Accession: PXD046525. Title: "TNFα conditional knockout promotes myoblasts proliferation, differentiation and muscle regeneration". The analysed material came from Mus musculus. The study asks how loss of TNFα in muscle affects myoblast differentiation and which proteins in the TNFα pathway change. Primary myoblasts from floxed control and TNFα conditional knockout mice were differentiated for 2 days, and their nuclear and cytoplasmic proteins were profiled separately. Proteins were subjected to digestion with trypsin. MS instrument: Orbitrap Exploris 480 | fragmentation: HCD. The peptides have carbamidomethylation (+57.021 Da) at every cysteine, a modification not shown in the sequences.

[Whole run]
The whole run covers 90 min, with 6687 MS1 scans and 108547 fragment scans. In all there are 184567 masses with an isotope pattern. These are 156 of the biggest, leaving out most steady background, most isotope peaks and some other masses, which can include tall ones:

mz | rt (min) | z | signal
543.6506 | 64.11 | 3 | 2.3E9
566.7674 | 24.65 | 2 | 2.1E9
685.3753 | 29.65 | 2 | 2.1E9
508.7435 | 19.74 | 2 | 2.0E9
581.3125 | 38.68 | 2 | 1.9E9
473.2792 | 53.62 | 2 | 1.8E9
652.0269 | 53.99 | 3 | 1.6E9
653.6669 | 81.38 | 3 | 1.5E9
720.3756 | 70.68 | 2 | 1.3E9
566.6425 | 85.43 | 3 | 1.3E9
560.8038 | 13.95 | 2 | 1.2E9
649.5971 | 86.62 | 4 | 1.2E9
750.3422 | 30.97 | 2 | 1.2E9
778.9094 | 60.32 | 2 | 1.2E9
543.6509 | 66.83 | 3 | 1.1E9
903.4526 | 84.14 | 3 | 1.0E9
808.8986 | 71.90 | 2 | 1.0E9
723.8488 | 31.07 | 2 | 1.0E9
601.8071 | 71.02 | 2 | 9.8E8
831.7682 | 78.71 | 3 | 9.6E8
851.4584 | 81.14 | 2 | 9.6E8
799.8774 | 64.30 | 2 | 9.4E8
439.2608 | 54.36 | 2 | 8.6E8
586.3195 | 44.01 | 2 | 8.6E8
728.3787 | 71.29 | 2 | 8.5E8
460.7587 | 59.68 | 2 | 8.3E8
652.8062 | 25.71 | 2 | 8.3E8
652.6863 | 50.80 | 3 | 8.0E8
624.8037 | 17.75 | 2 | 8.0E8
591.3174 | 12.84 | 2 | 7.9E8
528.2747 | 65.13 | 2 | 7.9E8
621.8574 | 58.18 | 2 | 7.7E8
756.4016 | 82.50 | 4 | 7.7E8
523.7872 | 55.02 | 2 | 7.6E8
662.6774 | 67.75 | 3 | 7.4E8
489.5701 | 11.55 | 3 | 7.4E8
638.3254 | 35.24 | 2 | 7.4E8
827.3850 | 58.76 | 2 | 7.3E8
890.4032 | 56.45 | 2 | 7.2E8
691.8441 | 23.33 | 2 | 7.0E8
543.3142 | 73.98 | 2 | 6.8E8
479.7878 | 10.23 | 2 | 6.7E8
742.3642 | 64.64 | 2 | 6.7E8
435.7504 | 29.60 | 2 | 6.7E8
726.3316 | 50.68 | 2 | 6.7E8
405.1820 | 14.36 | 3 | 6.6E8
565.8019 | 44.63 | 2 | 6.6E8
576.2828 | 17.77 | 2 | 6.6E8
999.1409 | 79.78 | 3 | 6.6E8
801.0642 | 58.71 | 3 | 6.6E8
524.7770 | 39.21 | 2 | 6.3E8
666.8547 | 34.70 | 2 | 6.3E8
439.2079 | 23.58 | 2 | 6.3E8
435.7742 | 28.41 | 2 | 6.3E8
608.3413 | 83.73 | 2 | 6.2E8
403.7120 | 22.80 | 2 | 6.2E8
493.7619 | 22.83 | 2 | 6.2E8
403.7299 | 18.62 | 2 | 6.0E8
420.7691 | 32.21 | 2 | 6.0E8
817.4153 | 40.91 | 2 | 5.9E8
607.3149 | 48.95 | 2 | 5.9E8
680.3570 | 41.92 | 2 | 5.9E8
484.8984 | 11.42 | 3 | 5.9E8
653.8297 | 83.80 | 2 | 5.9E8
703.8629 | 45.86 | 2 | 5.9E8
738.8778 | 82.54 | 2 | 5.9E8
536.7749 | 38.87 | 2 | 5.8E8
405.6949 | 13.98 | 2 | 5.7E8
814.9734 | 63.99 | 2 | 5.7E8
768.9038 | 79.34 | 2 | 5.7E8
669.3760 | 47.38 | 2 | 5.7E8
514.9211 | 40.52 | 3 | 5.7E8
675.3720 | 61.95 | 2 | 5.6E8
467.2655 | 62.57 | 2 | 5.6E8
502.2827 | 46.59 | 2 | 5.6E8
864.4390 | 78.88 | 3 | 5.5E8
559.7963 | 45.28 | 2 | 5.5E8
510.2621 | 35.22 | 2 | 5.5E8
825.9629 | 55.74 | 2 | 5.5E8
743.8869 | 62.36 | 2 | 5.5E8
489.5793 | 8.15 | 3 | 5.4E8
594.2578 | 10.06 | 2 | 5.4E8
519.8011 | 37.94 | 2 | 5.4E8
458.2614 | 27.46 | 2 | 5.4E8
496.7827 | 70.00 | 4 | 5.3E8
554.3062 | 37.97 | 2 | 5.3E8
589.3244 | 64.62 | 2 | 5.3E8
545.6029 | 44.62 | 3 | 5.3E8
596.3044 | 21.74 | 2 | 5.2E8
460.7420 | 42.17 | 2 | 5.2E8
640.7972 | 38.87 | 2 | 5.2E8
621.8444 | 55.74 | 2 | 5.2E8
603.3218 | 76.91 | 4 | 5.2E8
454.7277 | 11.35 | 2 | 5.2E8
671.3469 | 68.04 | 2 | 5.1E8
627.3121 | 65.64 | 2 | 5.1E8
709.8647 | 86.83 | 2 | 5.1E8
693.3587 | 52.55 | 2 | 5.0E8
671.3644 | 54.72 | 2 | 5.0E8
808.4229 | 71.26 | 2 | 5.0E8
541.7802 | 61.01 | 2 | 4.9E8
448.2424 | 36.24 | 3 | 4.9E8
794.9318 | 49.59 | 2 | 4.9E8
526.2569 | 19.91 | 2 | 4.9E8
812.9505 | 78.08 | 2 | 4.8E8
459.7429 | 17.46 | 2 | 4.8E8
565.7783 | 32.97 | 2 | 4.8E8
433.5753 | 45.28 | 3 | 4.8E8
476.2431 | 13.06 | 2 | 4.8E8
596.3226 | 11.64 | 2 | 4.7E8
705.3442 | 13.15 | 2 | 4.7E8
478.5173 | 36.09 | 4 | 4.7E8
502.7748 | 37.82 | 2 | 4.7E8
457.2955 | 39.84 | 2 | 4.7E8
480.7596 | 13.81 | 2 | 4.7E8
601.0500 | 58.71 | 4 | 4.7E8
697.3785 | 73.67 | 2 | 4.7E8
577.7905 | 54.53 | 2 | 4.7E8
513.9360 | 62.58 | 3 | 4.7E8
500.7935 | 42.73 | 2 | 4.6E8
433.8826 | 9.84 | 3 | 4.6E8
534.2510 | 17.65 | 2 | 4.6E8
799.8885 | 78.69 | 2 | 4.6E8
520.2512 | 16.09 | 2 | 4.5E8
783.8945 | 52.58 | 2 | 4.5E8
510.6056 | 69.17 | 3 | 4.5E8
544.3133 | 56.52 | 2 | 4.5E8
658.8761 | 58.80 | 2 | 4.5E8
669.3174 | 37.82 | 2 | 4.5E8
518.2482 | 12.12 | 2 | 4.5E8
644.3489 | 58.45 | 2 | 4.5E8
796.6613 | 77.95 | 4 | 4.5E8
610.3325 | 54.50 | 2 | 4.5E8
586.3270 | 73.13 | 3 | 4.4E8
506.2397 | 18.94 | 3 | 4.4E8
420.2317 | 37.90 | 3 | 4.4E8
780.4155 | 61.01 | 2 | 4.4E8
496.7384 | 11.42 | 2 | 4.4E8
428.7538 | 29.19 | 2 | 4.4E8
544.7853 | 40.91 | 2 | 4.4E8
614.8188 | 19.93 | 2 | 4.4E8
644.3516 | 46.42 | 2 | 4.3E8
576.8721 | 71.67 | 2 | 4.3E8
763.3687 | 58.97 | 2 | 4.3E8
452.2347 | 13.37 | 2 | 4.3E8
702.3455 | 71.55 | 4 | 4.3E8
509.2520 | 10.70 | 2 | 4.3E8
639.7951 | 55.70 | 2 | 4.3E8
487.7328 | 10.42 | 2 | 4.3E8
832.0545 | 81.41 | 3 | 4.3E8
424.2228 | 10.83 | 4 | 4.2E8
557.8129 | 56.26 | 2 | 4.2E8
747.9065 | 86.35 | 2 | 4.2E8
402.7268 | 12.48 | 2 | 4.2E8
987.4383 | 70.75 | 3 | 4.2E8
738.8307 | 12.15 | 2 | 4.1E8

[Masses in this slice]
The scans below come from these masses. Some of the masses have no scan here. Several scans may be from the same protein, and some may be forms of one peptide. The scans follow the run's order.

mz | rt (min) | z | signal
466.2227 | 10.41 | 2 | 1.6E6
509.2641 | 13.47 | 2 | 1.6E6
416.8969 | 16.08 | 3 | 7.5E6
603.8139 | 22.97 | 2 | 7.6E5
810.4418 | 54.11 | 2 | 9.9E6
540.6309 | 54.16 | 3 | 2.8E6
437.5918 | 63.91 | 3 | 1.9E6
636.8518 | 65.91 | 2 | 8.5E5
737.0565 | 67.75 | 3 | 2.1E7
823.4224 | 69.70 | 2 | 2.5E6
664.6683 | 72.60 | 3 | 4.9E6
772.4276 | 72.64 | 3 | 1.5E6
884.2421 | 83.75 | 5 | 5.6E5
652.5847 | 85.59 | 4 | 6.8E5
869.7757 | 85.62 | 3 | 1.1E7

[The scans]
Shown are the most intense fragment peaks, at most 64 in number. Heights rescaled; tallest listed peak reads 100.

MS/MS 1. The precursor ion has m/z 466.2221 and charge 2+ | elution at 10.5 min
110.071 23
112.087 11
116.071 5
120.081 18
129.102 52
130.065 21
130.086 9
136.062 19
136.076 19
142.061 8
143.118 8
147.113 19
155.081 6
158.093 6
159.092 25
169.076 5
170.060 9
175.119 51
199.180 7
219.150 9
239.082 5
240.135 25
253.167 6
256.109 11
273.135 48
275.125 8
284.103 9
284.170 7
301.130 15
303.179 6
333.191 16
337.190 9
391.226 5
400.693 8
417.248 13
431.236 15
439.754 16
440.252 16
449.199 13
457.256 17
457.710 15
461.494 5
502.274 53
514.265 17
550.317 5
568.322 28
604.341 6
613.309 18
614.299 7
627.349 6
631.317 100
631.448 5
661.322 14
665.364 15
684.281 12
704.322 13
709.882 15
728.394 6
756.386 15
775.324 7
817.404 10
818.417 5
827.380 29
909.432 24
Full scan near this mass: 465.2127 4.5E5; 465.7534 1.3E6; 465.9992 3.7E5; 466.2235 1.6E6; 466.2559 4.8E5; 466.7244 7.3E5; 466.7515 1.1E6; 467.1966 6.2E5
Leading candidate: NWEAQQR (near certain)
Explained peaks:
ion	m/z
R-NH3 immonium	112.087
y1-NH3	158.093
W immonium	159.092
y1	175.119
a2	273.135
b2-NH3	284.103
b2	301.130
y2	303.179
y6-NH3++	400.693
y3	431.236
prec-NH3++	457.710
y4	502.274
y5-H2O	613.309
y5	631.317
y6	817.404

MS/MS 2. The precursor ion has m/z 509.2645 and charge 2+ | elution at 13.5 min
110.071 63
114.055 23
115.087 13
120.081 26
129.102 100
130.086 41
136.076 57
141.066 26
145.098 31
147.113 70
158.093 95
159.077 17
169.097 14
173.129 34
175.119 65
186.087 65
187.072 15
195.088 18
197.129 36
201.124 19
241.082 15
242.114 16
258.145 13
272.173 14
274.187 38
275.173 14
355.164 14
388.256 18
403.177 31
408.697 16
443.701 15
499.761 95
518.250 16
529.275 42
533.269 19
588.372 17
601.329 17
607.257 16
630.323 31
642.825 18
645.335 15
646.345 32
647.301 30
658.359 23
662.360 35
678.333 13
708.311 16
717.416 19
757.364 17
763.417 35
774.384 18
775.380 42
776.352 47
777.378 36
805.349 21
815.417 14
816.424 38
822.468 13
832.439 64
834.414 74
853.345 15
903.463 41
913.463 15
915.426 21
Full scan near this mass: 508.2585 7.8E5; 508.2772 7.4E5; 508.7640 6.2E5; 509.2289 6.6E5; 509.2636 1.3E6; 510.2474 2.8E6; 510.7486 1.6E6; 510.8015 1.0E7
Leading candidate: NADETVLQK (near certain)
Explained peaks:
ion	m/z
y1-H2O	129.102
y1-NH3	130.086
y1	147.113
a2	158.093
b2	186.087
y2-NH3	258.145
y2	275.173
y3	388.256
y5	588.372
y6	717.416
y7-NH3	815.417
y7	832.439

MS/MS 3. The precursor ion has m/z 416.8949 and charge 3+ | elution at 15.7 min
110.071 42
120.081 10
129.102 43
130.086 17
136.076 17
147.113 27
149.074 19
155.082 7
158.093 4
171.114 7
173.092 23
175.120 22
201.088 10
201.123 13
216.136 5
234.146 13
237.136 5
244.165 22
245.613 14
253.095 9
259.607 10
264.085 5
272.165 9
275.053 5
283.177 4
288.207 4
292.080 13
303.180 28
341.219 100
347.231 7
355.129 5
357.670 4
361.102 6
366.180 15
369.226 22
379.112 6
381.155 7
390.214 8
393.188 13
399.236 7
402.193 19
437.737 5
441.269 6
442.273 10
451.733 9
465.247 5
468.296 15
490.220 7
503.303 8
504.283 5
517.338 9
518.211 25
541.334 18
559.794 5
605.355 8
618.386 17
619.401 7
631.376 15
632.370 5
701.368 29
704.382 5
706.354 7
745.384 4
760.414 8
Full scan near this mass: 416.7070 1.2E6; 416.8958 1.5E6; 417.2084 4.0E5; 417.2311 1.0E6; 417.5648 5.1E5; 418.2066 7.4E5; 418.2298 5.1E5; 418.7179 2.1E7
Leading candidate: HDQHITAVLSK (near certain)
Explained peaks:
ion	m/z
H immonium	110.071
y1-H2O	129.102
y1-NH3	130.086
y1	147.113
y2-H2O	216.136
y2	234.146
b2	253.095
b4++	259.607
y3	347.231
b6-H2O++	357.670
b3	381.155
b7-H2O++	393.188
b7++	402.193
b8++	451.733
a4	490.220
y5	517.338
b4	518.211
y6	618.386
Probably co-isolated: MCSIPPK (2+, m/z 416.71): y2 244.165, b2 292.080, y3 341.219, b3 379.112, y5 541.334, y6 701.368

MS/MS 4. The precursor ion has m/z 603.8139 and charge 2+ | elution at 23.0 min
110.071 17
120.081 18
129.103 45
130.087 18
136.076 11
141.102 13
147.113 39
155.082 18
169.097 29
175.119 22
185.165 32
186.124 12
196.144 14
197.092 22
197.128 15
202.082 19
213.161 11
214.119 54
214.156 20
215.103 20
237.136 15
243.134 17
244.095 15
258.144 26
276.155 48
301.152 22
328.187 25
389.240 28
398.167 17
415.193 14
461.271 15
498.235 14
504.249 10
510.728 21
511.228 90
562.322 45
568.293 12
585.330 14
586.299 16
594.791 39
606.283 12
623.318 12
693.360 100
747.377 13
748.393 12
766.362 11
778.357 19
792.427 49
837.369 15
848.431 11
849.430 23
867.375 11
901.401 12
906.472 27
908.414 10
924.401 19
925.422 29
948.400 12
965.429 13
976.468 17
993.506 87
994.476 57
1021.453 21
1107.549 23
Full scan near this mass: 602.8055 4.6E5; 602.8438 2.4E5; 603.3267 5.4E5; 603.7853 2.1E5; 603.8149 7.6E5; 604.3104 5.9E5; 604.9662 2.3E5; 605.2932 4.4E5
Leading candidate: VNSNVMTSNLK (near certain)
Explained peaks:
ion	m/z
y1-H2O	129.103
y1-NH3	130.087
y1	147.113
a2	186.124
b2-NH3	197.092
b2	214.119
b3	301.152
b4-NH3	398.167
b4	415.193
y4	461.271
y5	562.322
y6	693.360
y7	792.427
y8	906.472
y9-NH3	976.468
y9	993.506
y10	1107.549

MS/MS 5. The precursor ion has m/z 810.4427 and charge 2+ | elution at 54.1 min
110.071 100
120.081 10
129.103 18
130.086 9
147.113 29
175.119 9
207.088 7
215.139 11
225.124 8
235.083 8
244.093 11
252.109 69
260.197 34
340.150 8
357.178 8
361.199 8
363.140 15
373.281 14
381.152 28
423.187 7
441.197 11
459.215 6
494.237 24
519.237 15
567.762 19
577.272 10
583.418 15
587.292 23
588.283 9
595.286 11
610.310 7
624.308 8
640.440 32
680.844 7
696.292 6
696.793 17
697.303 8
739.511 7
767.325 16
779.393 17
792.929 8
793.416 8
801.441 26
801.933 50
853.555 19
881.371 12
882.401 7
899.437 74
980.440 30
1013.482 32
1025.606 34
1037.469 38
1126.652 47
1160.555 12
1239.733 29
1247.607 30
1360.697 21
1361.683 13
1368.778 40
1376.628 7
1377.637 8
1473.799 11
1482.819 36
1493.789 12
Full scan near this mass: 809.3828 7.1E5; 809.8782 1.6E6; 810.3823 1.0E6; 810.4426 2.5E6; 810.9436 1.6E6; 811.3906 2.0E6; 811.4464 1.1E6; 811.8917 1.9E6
Leading candidate: HNELTGDNVGPLILK (near certain)
Explained peaks:
ion	m/z
H immonium	110.071
y1-H2O	129.103
y1-NH3	130.086
y1	147.113
int LT	215.139
b2-NH3	235.083
int NE	244.093
b2	252.109
y2	260.197
int NEL	357.178
b3-H2O	363.140
y3	373.281
b3	381.152
b8++	441.197
b4	494.237
b10++	519.237
b11++	567.762
b5-H2O	577.272
y5	583.418
b5	595.286
b12++	624.308
y6	640.440
b13++	680.844
y7	739.511
b7	767.325
prec-H2O++	801.441
prec-NH3++	801.933
y8	853.555
b8	881.371
b9	980.440
y10	1025.606
b10	1037.469
y11	1126.652
y12	1239.733
b12	1247.607
b13	1360.697
y13	1368.778
y14	1482.819

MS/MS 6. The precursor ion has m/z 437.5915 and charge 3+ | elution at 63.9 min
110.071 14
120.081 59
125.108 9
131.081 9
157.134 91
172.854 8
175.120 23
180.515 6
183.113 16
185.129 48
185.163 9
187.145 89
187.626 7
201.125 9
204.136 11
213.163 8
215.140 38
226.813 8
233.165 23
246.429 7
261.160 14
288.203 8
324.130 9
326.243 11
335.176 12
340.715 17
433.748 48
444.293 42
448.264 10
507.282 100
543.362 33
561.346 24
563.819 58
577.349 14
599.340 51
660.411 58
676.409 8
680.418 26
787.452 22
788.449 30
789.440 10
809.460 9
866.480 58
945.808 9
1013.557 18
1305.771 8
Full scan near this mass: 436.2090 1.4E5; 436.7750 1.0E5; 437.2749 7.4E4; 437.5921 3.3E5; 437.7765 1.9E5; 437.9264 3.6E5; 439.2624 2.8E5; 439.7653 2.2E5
Leading candidate: LALFGEHVGVLR (near certain)
Explained peaks:
ion	m/z
H immonium	110.071
F immonium	120.081
a2	157.134
y1	175.120
b2	185.129
int LF-CO	233.165
int LF	261.160
y2	288.203
int GEH	324.130
y6++	340.715
y8++	433.748
y4	444.293
y9++	507.282
y5	543.362
y10++	563.819
y11++	599.340
y6	680.418
y7	809.460
y8	866.480
y9	1013.557

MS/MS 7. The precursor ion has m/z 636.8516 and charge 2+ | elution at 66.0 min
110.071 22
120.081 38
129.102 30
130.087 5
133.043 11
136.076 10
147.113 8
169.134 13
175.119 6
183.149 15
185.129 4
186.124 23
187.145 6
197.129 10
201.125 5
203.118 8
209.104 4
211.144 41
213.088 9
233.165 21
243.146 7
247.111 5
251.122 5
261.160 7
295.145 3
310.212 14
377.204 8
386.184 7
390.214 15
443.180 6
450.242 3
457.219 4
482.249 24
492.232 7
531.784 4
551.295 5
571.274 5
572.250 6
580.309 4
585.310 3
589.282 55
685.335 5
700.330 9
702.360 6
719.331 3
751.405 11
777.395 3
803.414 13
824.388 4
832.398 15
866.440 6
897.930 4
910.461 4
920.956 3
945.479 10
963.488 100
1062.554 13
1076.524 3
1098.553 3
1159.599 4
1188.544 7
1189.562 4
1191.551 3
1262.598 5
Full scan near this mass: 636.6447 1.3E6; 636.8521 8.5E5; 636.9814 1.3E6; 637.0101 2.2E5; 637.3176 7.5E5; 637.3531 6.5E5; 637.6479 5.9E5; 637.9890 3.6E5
Leading candidate: LPVPDSITGFAR (near certain)
Explained peaks:
ion	m/z
F immonium	120.081
int PV-CO	169.134
y1	175.119
a2	183.149
int PV	197.129
int SI	201.125
b2	211.144
int PD	213.088
b3	310.212
y4	450.242
y9++	482.249
y10++	531.784
y5	551.295
int PDSITG	571.274
y11++	580.309
y7	751.405
y8	866.440
y9-H2O	945.479
y9	963.488
y10	1062.554
y11	1159.599

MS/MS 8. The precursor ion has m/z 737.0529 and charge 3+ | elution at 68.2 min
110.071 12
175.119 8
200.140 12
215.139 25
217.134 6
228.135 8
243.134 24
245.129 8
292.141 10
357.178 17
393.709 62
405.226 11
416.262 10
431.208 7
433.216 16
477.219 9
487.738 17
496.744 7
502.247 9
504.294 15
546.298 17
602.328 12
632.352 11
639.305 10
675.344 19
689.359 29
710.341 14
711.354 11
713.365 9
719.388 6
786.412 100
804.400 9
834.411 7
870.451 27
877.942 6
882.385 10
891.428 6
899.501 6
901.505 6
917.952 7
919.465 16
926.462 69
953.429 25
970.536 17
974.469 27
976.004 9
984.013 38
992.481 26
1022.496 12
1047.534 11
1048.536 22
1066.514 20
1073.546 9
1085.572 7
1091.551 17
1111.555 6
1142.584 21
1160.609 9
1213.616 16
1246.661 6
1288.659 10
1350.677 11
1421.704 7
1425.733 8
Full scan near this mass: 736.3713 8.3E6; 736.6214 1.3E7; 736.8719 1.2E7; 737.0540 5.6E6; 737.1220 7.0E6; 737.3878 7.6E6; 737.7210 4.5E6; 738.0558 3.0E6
Leading candidate: IENISNLHQLQMLELGSNR (near certain)
Explained peaks:
ion	m/z
H immonium	110.071
y1	175.119
a2	215.139
b2	243.134
b3	357.178
y4	433.216
y5	546.298
y6	675.344
b12++	711.354
y12++	713.365
y15++	870.451
y8	919.465
y17++	984.013
y9	1047.534
y18++	1048.536
y10-H2O	1142.584
y10	1160.609
y11	1288.659
b12	1421.704
y12	1425.733

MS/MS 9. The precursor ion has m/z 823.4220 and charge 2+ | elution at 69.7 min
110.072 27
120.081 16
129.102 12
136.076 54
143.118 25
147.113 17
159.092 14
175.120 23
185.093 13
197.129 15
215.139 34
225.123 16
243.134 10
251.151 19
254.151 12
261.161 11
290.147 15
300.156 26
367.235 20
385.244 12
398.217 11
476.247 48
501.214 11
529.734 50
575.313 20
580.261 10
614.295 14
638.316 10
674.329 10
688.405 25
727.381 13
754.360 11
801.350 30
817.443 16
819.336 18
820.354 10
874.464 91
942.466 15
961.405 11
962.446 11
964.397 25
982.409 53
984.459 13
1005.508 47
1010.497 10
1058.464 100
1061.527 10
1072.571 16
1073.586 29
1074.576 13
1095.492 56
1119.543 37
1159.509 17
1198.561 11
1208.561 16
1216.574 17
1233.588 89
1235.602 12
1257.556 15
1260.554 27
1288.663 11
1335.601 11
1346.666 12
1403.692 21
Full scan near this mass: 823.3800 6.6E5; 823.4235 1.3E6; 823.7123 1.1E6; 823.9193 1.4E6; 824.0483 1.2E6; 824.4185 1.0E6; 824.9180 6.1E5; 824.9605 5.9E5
Leading candidate: ELGINNMGELVSVDR (very likely)
Explained peaks:
ion	m/z
y1	175.120
a2	215.139
b2-H2O	225.123
b2	243.134
y2	290.147
b3	300.156
y4	476.247
y5	575.313
y6	688.405
b7-H2O	754.360
y7	817.443
y8	874.464
y9	1005.508
y10	1119.543
y11-NH3	1216.574
y11	1233.588
y12	1346.666
y13	1403.692
Probably co-isolated: LHFSCSSYLITTPCYSDAFAK (3+, m/z 823.38): y1 147.113, b2 251.151, b3 398.217, y6 638.316, y8 961.405, b8 982.409, y9 1058.464, b9 1095.492, y10 1159.509, y11 1260.554

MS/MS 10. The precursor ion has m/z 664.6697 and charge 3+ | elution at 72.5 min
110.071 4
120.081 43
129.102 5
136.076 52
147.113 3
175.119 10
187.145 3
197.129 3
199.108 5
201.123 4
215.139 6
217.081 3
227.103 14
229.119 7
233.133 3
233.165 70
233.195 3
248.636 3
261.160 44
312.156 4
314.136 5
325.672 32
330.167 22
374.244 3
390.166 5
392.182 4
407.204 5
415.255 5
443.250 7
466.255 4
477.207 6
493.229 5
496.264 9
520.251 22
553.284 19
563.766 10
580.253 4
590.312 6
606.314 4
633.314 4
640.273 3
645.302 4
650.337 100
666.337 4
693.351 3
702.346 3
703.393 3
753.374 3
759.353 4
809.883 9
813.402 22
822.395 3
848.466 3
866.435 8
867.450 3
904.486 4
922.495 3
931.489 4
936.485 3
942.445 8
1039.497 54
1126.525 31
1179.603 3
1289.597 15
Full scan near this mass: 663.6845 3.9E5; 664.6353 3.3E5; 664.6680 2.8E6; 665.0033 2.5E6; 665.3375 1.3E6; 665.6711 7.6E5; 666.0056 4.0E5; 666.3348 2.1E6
Leading candidate: LFLTDLYSPEYPGPSHR (near certain)
Explained peaks:
ion	m/z
H immonium	110.071
F immonium	120.081
Y immonium	136.076
y1	175.119
int LT-CO	187.145
int LT-H2O	197.129
int PE-CO	199.108
int DL-CO	201.123
int LT	215.139
int TD	217.081
int PE	227.103
int DL	229.119
a2	233.165
y4++	248.636
b2	261.160
int LTD-H2O	312.156
int SPE	314.136
y6++	325.672
int LTD	330.167
b3	374.244
int PEY	390.166
int DLY	392.182
y7++	407.204
int LTDL	443.250
int TDLY	493.229
y4	496.264
y9++	520.251
y5	553.284
y10++	563.766
b5	590.312
y6-NH3	633.314
y11++	645.302
y6	650.337
b6	703.393
y13++	759.353
y14++	809.883
y7	813.402
b7-H2O	848.466
y8	942.445
y9	1039.497
y10	1126.525
b10	1179.603
y11	1289.597

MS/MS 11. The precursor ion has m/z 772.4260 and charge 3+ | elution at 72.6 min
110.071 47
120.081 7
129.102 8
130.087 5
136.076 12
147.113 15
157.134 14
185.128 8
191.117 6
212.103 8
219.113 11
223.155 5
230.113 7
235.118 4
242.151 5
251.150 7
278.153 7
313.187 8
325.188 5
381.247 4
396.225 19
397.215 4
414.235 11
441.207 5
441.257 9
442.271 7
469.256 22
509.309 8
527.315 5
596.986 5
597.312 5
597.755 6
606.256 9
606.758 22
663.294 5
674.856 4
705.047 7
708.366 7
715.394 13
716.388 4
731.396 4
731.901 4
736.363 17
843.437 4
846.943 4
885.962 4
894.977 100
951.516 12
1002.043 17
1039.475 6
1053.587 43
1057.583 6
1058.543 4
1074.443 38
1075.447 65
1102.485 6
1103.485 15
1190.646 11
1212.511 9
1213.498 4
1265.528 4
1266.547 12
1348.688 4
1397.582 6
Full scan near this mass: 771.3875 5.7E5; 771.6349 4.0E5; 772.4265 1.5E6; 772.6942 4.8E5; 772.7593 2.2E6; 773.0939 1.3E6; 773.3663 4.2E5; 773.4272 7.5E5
Leading candidate: ALQTLPTELSAHPLQPLAMQR (near certain)
Explained peaks:
ion	m/z
H immonium	110.071
a2	157.134
b2	185.128
int QT-H2O	212.103
int QT	230.113
int HP	235.118
int LQ	242.151
b3	313.187
b4-H2O	396.225
b4-NH3	397.215
b4	414.235
b5-H2O	509.309
b5	527.315
y12++	674.856
y6	715.394
y13++	731.396
y13++ M+1	731.901
y16-H2O++	885.962
y16++	894.977
y17++	951.516
y18++	1002.043
y9	1053.587
y10	1190.646

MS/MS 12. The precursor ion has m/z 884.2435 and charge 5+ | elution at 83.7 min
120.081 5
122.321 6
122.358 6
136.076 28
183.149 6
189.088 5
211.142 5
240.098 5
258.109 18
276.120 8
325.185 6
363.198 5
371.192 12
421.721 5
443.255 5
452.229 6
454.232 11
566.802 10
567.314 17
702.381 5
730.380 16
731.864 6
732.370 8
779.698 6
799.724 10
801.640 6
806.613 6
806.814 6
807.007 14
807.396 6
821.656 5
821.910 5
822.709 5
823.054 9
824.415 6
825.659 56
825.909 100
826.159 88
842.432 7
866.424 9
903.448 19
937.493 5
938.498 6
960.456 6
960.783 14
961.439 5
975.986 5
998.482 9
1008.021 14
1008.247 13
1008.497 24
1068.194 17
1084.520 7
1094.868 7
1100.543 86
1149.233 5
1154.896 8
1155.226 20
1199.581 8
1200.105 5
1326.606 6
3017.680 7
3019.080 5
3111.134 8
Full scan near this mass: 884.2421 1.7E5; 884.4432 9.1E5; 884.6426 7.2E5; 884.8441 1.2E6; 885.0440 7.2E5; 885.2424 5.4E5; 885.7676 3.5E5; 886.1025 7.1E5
Leading candidate: TSSIPLNELYPPLINLWEADSDKDKDGSADTKPTQVDTSR (very likely)
Explained peaks:
ion	m/z
Y immonium	136.076
b2	189.088
b3-H2O	258.109
b3	276.120
int PLN	325.185
y3	363.198
b4-H2O	371.192
y8++	452.229
int PLNE	454.232
y10++	566.802
int PLNEL	567.314
int PLNELY	730.380
y14++	731.864
y14++ M+1	732.370
y22+++	779.698
y23+++	822.709
b8-H2O	824.415
b8	842.432
y8	903.448
b9-H2O	937.493
b9-NH3	938.498
y26+++	960.456
y26+++ M+1	960.783
y29+++	1068.194
y30+++	1100.543
y31+++	1154.896
y31+++ M+1	1155.226
y24++	1326.606

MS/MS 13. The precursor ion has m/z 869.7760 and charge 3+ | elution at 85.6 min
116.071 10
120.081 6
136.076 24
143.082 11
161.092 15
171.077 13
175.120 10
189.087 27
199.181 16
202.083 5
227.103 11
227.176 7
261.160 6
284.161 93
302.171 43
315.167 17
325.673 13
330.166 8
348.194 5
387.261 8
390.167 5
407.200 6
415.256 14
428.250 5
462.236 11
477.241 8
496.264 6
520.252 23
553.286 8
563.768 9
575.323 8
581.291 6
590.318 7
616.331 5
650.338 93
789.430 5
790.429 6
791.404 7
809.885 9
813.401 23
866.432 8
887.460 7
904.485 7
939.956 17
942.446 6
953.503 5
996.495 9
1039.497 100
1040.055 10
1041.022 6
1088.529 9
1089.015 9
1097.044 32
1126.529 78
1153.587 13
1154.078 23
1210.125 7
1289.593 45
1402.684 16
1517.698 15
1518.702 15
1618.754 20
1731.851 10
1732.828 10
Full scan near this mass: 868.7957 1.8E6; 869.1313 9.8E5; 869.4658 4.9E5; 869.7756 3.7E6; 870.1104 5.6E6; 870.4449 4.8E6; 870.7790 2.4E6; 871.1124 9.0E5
Compared with scan 10, this peptide measures about 615.32 Da heavier. The peaks in common include that scan's y7++, y8, y9, y9++, y10, y10++, y11 and y14++.
Leading candidate: STLINSLFLTDLYSPEYPGPSHR (near certain)
Explained peaks:
ion	m/z
F immonium	120.081
Y immonium	136.076
a2	161.092
b2-H2O	171.077
y1	175.120
b2	189.087
int LI-CO	199.181
int NS	202.083
int PE	227.103
int LI	227.176
int LF	261.160
b3-H2O	284.161
b3	302.171
int INS	315.167
y6++	325.673
int LTD	330.166
int SLF	348.194
a4	387.261
int PEY	390.167
y7++	407.200
b4	415.256
int LINS	428.250
int NSLF	462.236
y4	496.264
y9++	520.252
y5	553.286
y10++	563.768
b6	616.331
y6	650.338
y14++	809.885
y7	813.401
y16++	939.956
y8	942.446
y17++	996.495
y9	1039.497
y19-NH3++	1088.529
y19++	1097.044
y10	1126.529
y20++	1153.587
y21++	1210.125
y11	1289.593
y12	1402.684
y13	1517.698
y13 M+1	1518.702
y14	1618.754
y15	1731.851

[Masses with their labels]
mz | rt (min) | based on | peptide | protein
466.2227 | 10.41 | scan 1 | NWEAQQR | Septin7
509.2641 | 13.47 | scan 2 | NADETVLQK | Dock7
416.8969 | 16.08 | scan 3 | HDQHITAVLSK | Rpap1
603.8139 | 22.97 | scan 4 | VNSNVMTSNLK | Lrrn1
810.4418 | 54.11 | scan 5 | HNELTGDNVGPLILK | Cisd2
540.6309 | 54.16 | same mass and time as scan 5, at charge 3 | HNELTGDNVGPLILK | Cisd2
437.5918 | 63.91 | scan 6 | LALFGEHVGVLR | Rpap1
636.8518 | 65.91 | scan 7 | LPVPDSITGFAR | Cisd2
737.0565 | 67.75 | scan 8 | IENISNLHQLQMLELGSNR | Ppp1r7
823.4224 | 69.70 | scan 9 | ELGINNMGELVSVDR | Lrrn1
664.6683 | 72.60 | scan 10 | LFLTDLYSPEYPGPSHR | Septin7
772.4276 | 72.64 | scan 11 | ALQTLPTELSAHPLQPLAMQR | Rpap1
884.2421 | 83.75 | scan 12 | TSSIPLNELYPPLINLWEADSDKDKDGSADTKPTQVDTSR | Lrrn1
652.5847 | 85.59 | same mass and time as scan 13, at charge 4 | STLINSLFLTDLYSPEYPGPSHR | Septin7
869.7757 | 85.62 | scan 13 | STLINSLFLTDLYSPEYPGPSHR | Septin7

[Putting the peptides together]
- Scans 1, 10 and 13: 3 peptides of Septin-7 (Septin7, O55131). These scans cover residues 63-85 and 409-415 of its 436 residues.
- Scans 3, 6 and 11: 3 peptides of RNA polymerase II-associated protein 1 (Rpap1, Q80TE0). These scans cover residues 98-108, 717-737 and 1262-1273 of its 1409 residues.
- Scans 4, 9 and 12: 3 peptides of Leucine-rich repeat neuronal protein 1 (Lrrn1, Q61809). These scans cover residues 291-305, 545-555 and 672-711 of its 716 residues.
- Scans 5 and 7: 2 peptides of CDGSH iron-sulfur domain-containing protein 2 (Cisd2, Q9CQB5). These scans cover residues 21-32 and 117-131 of its 135 residues.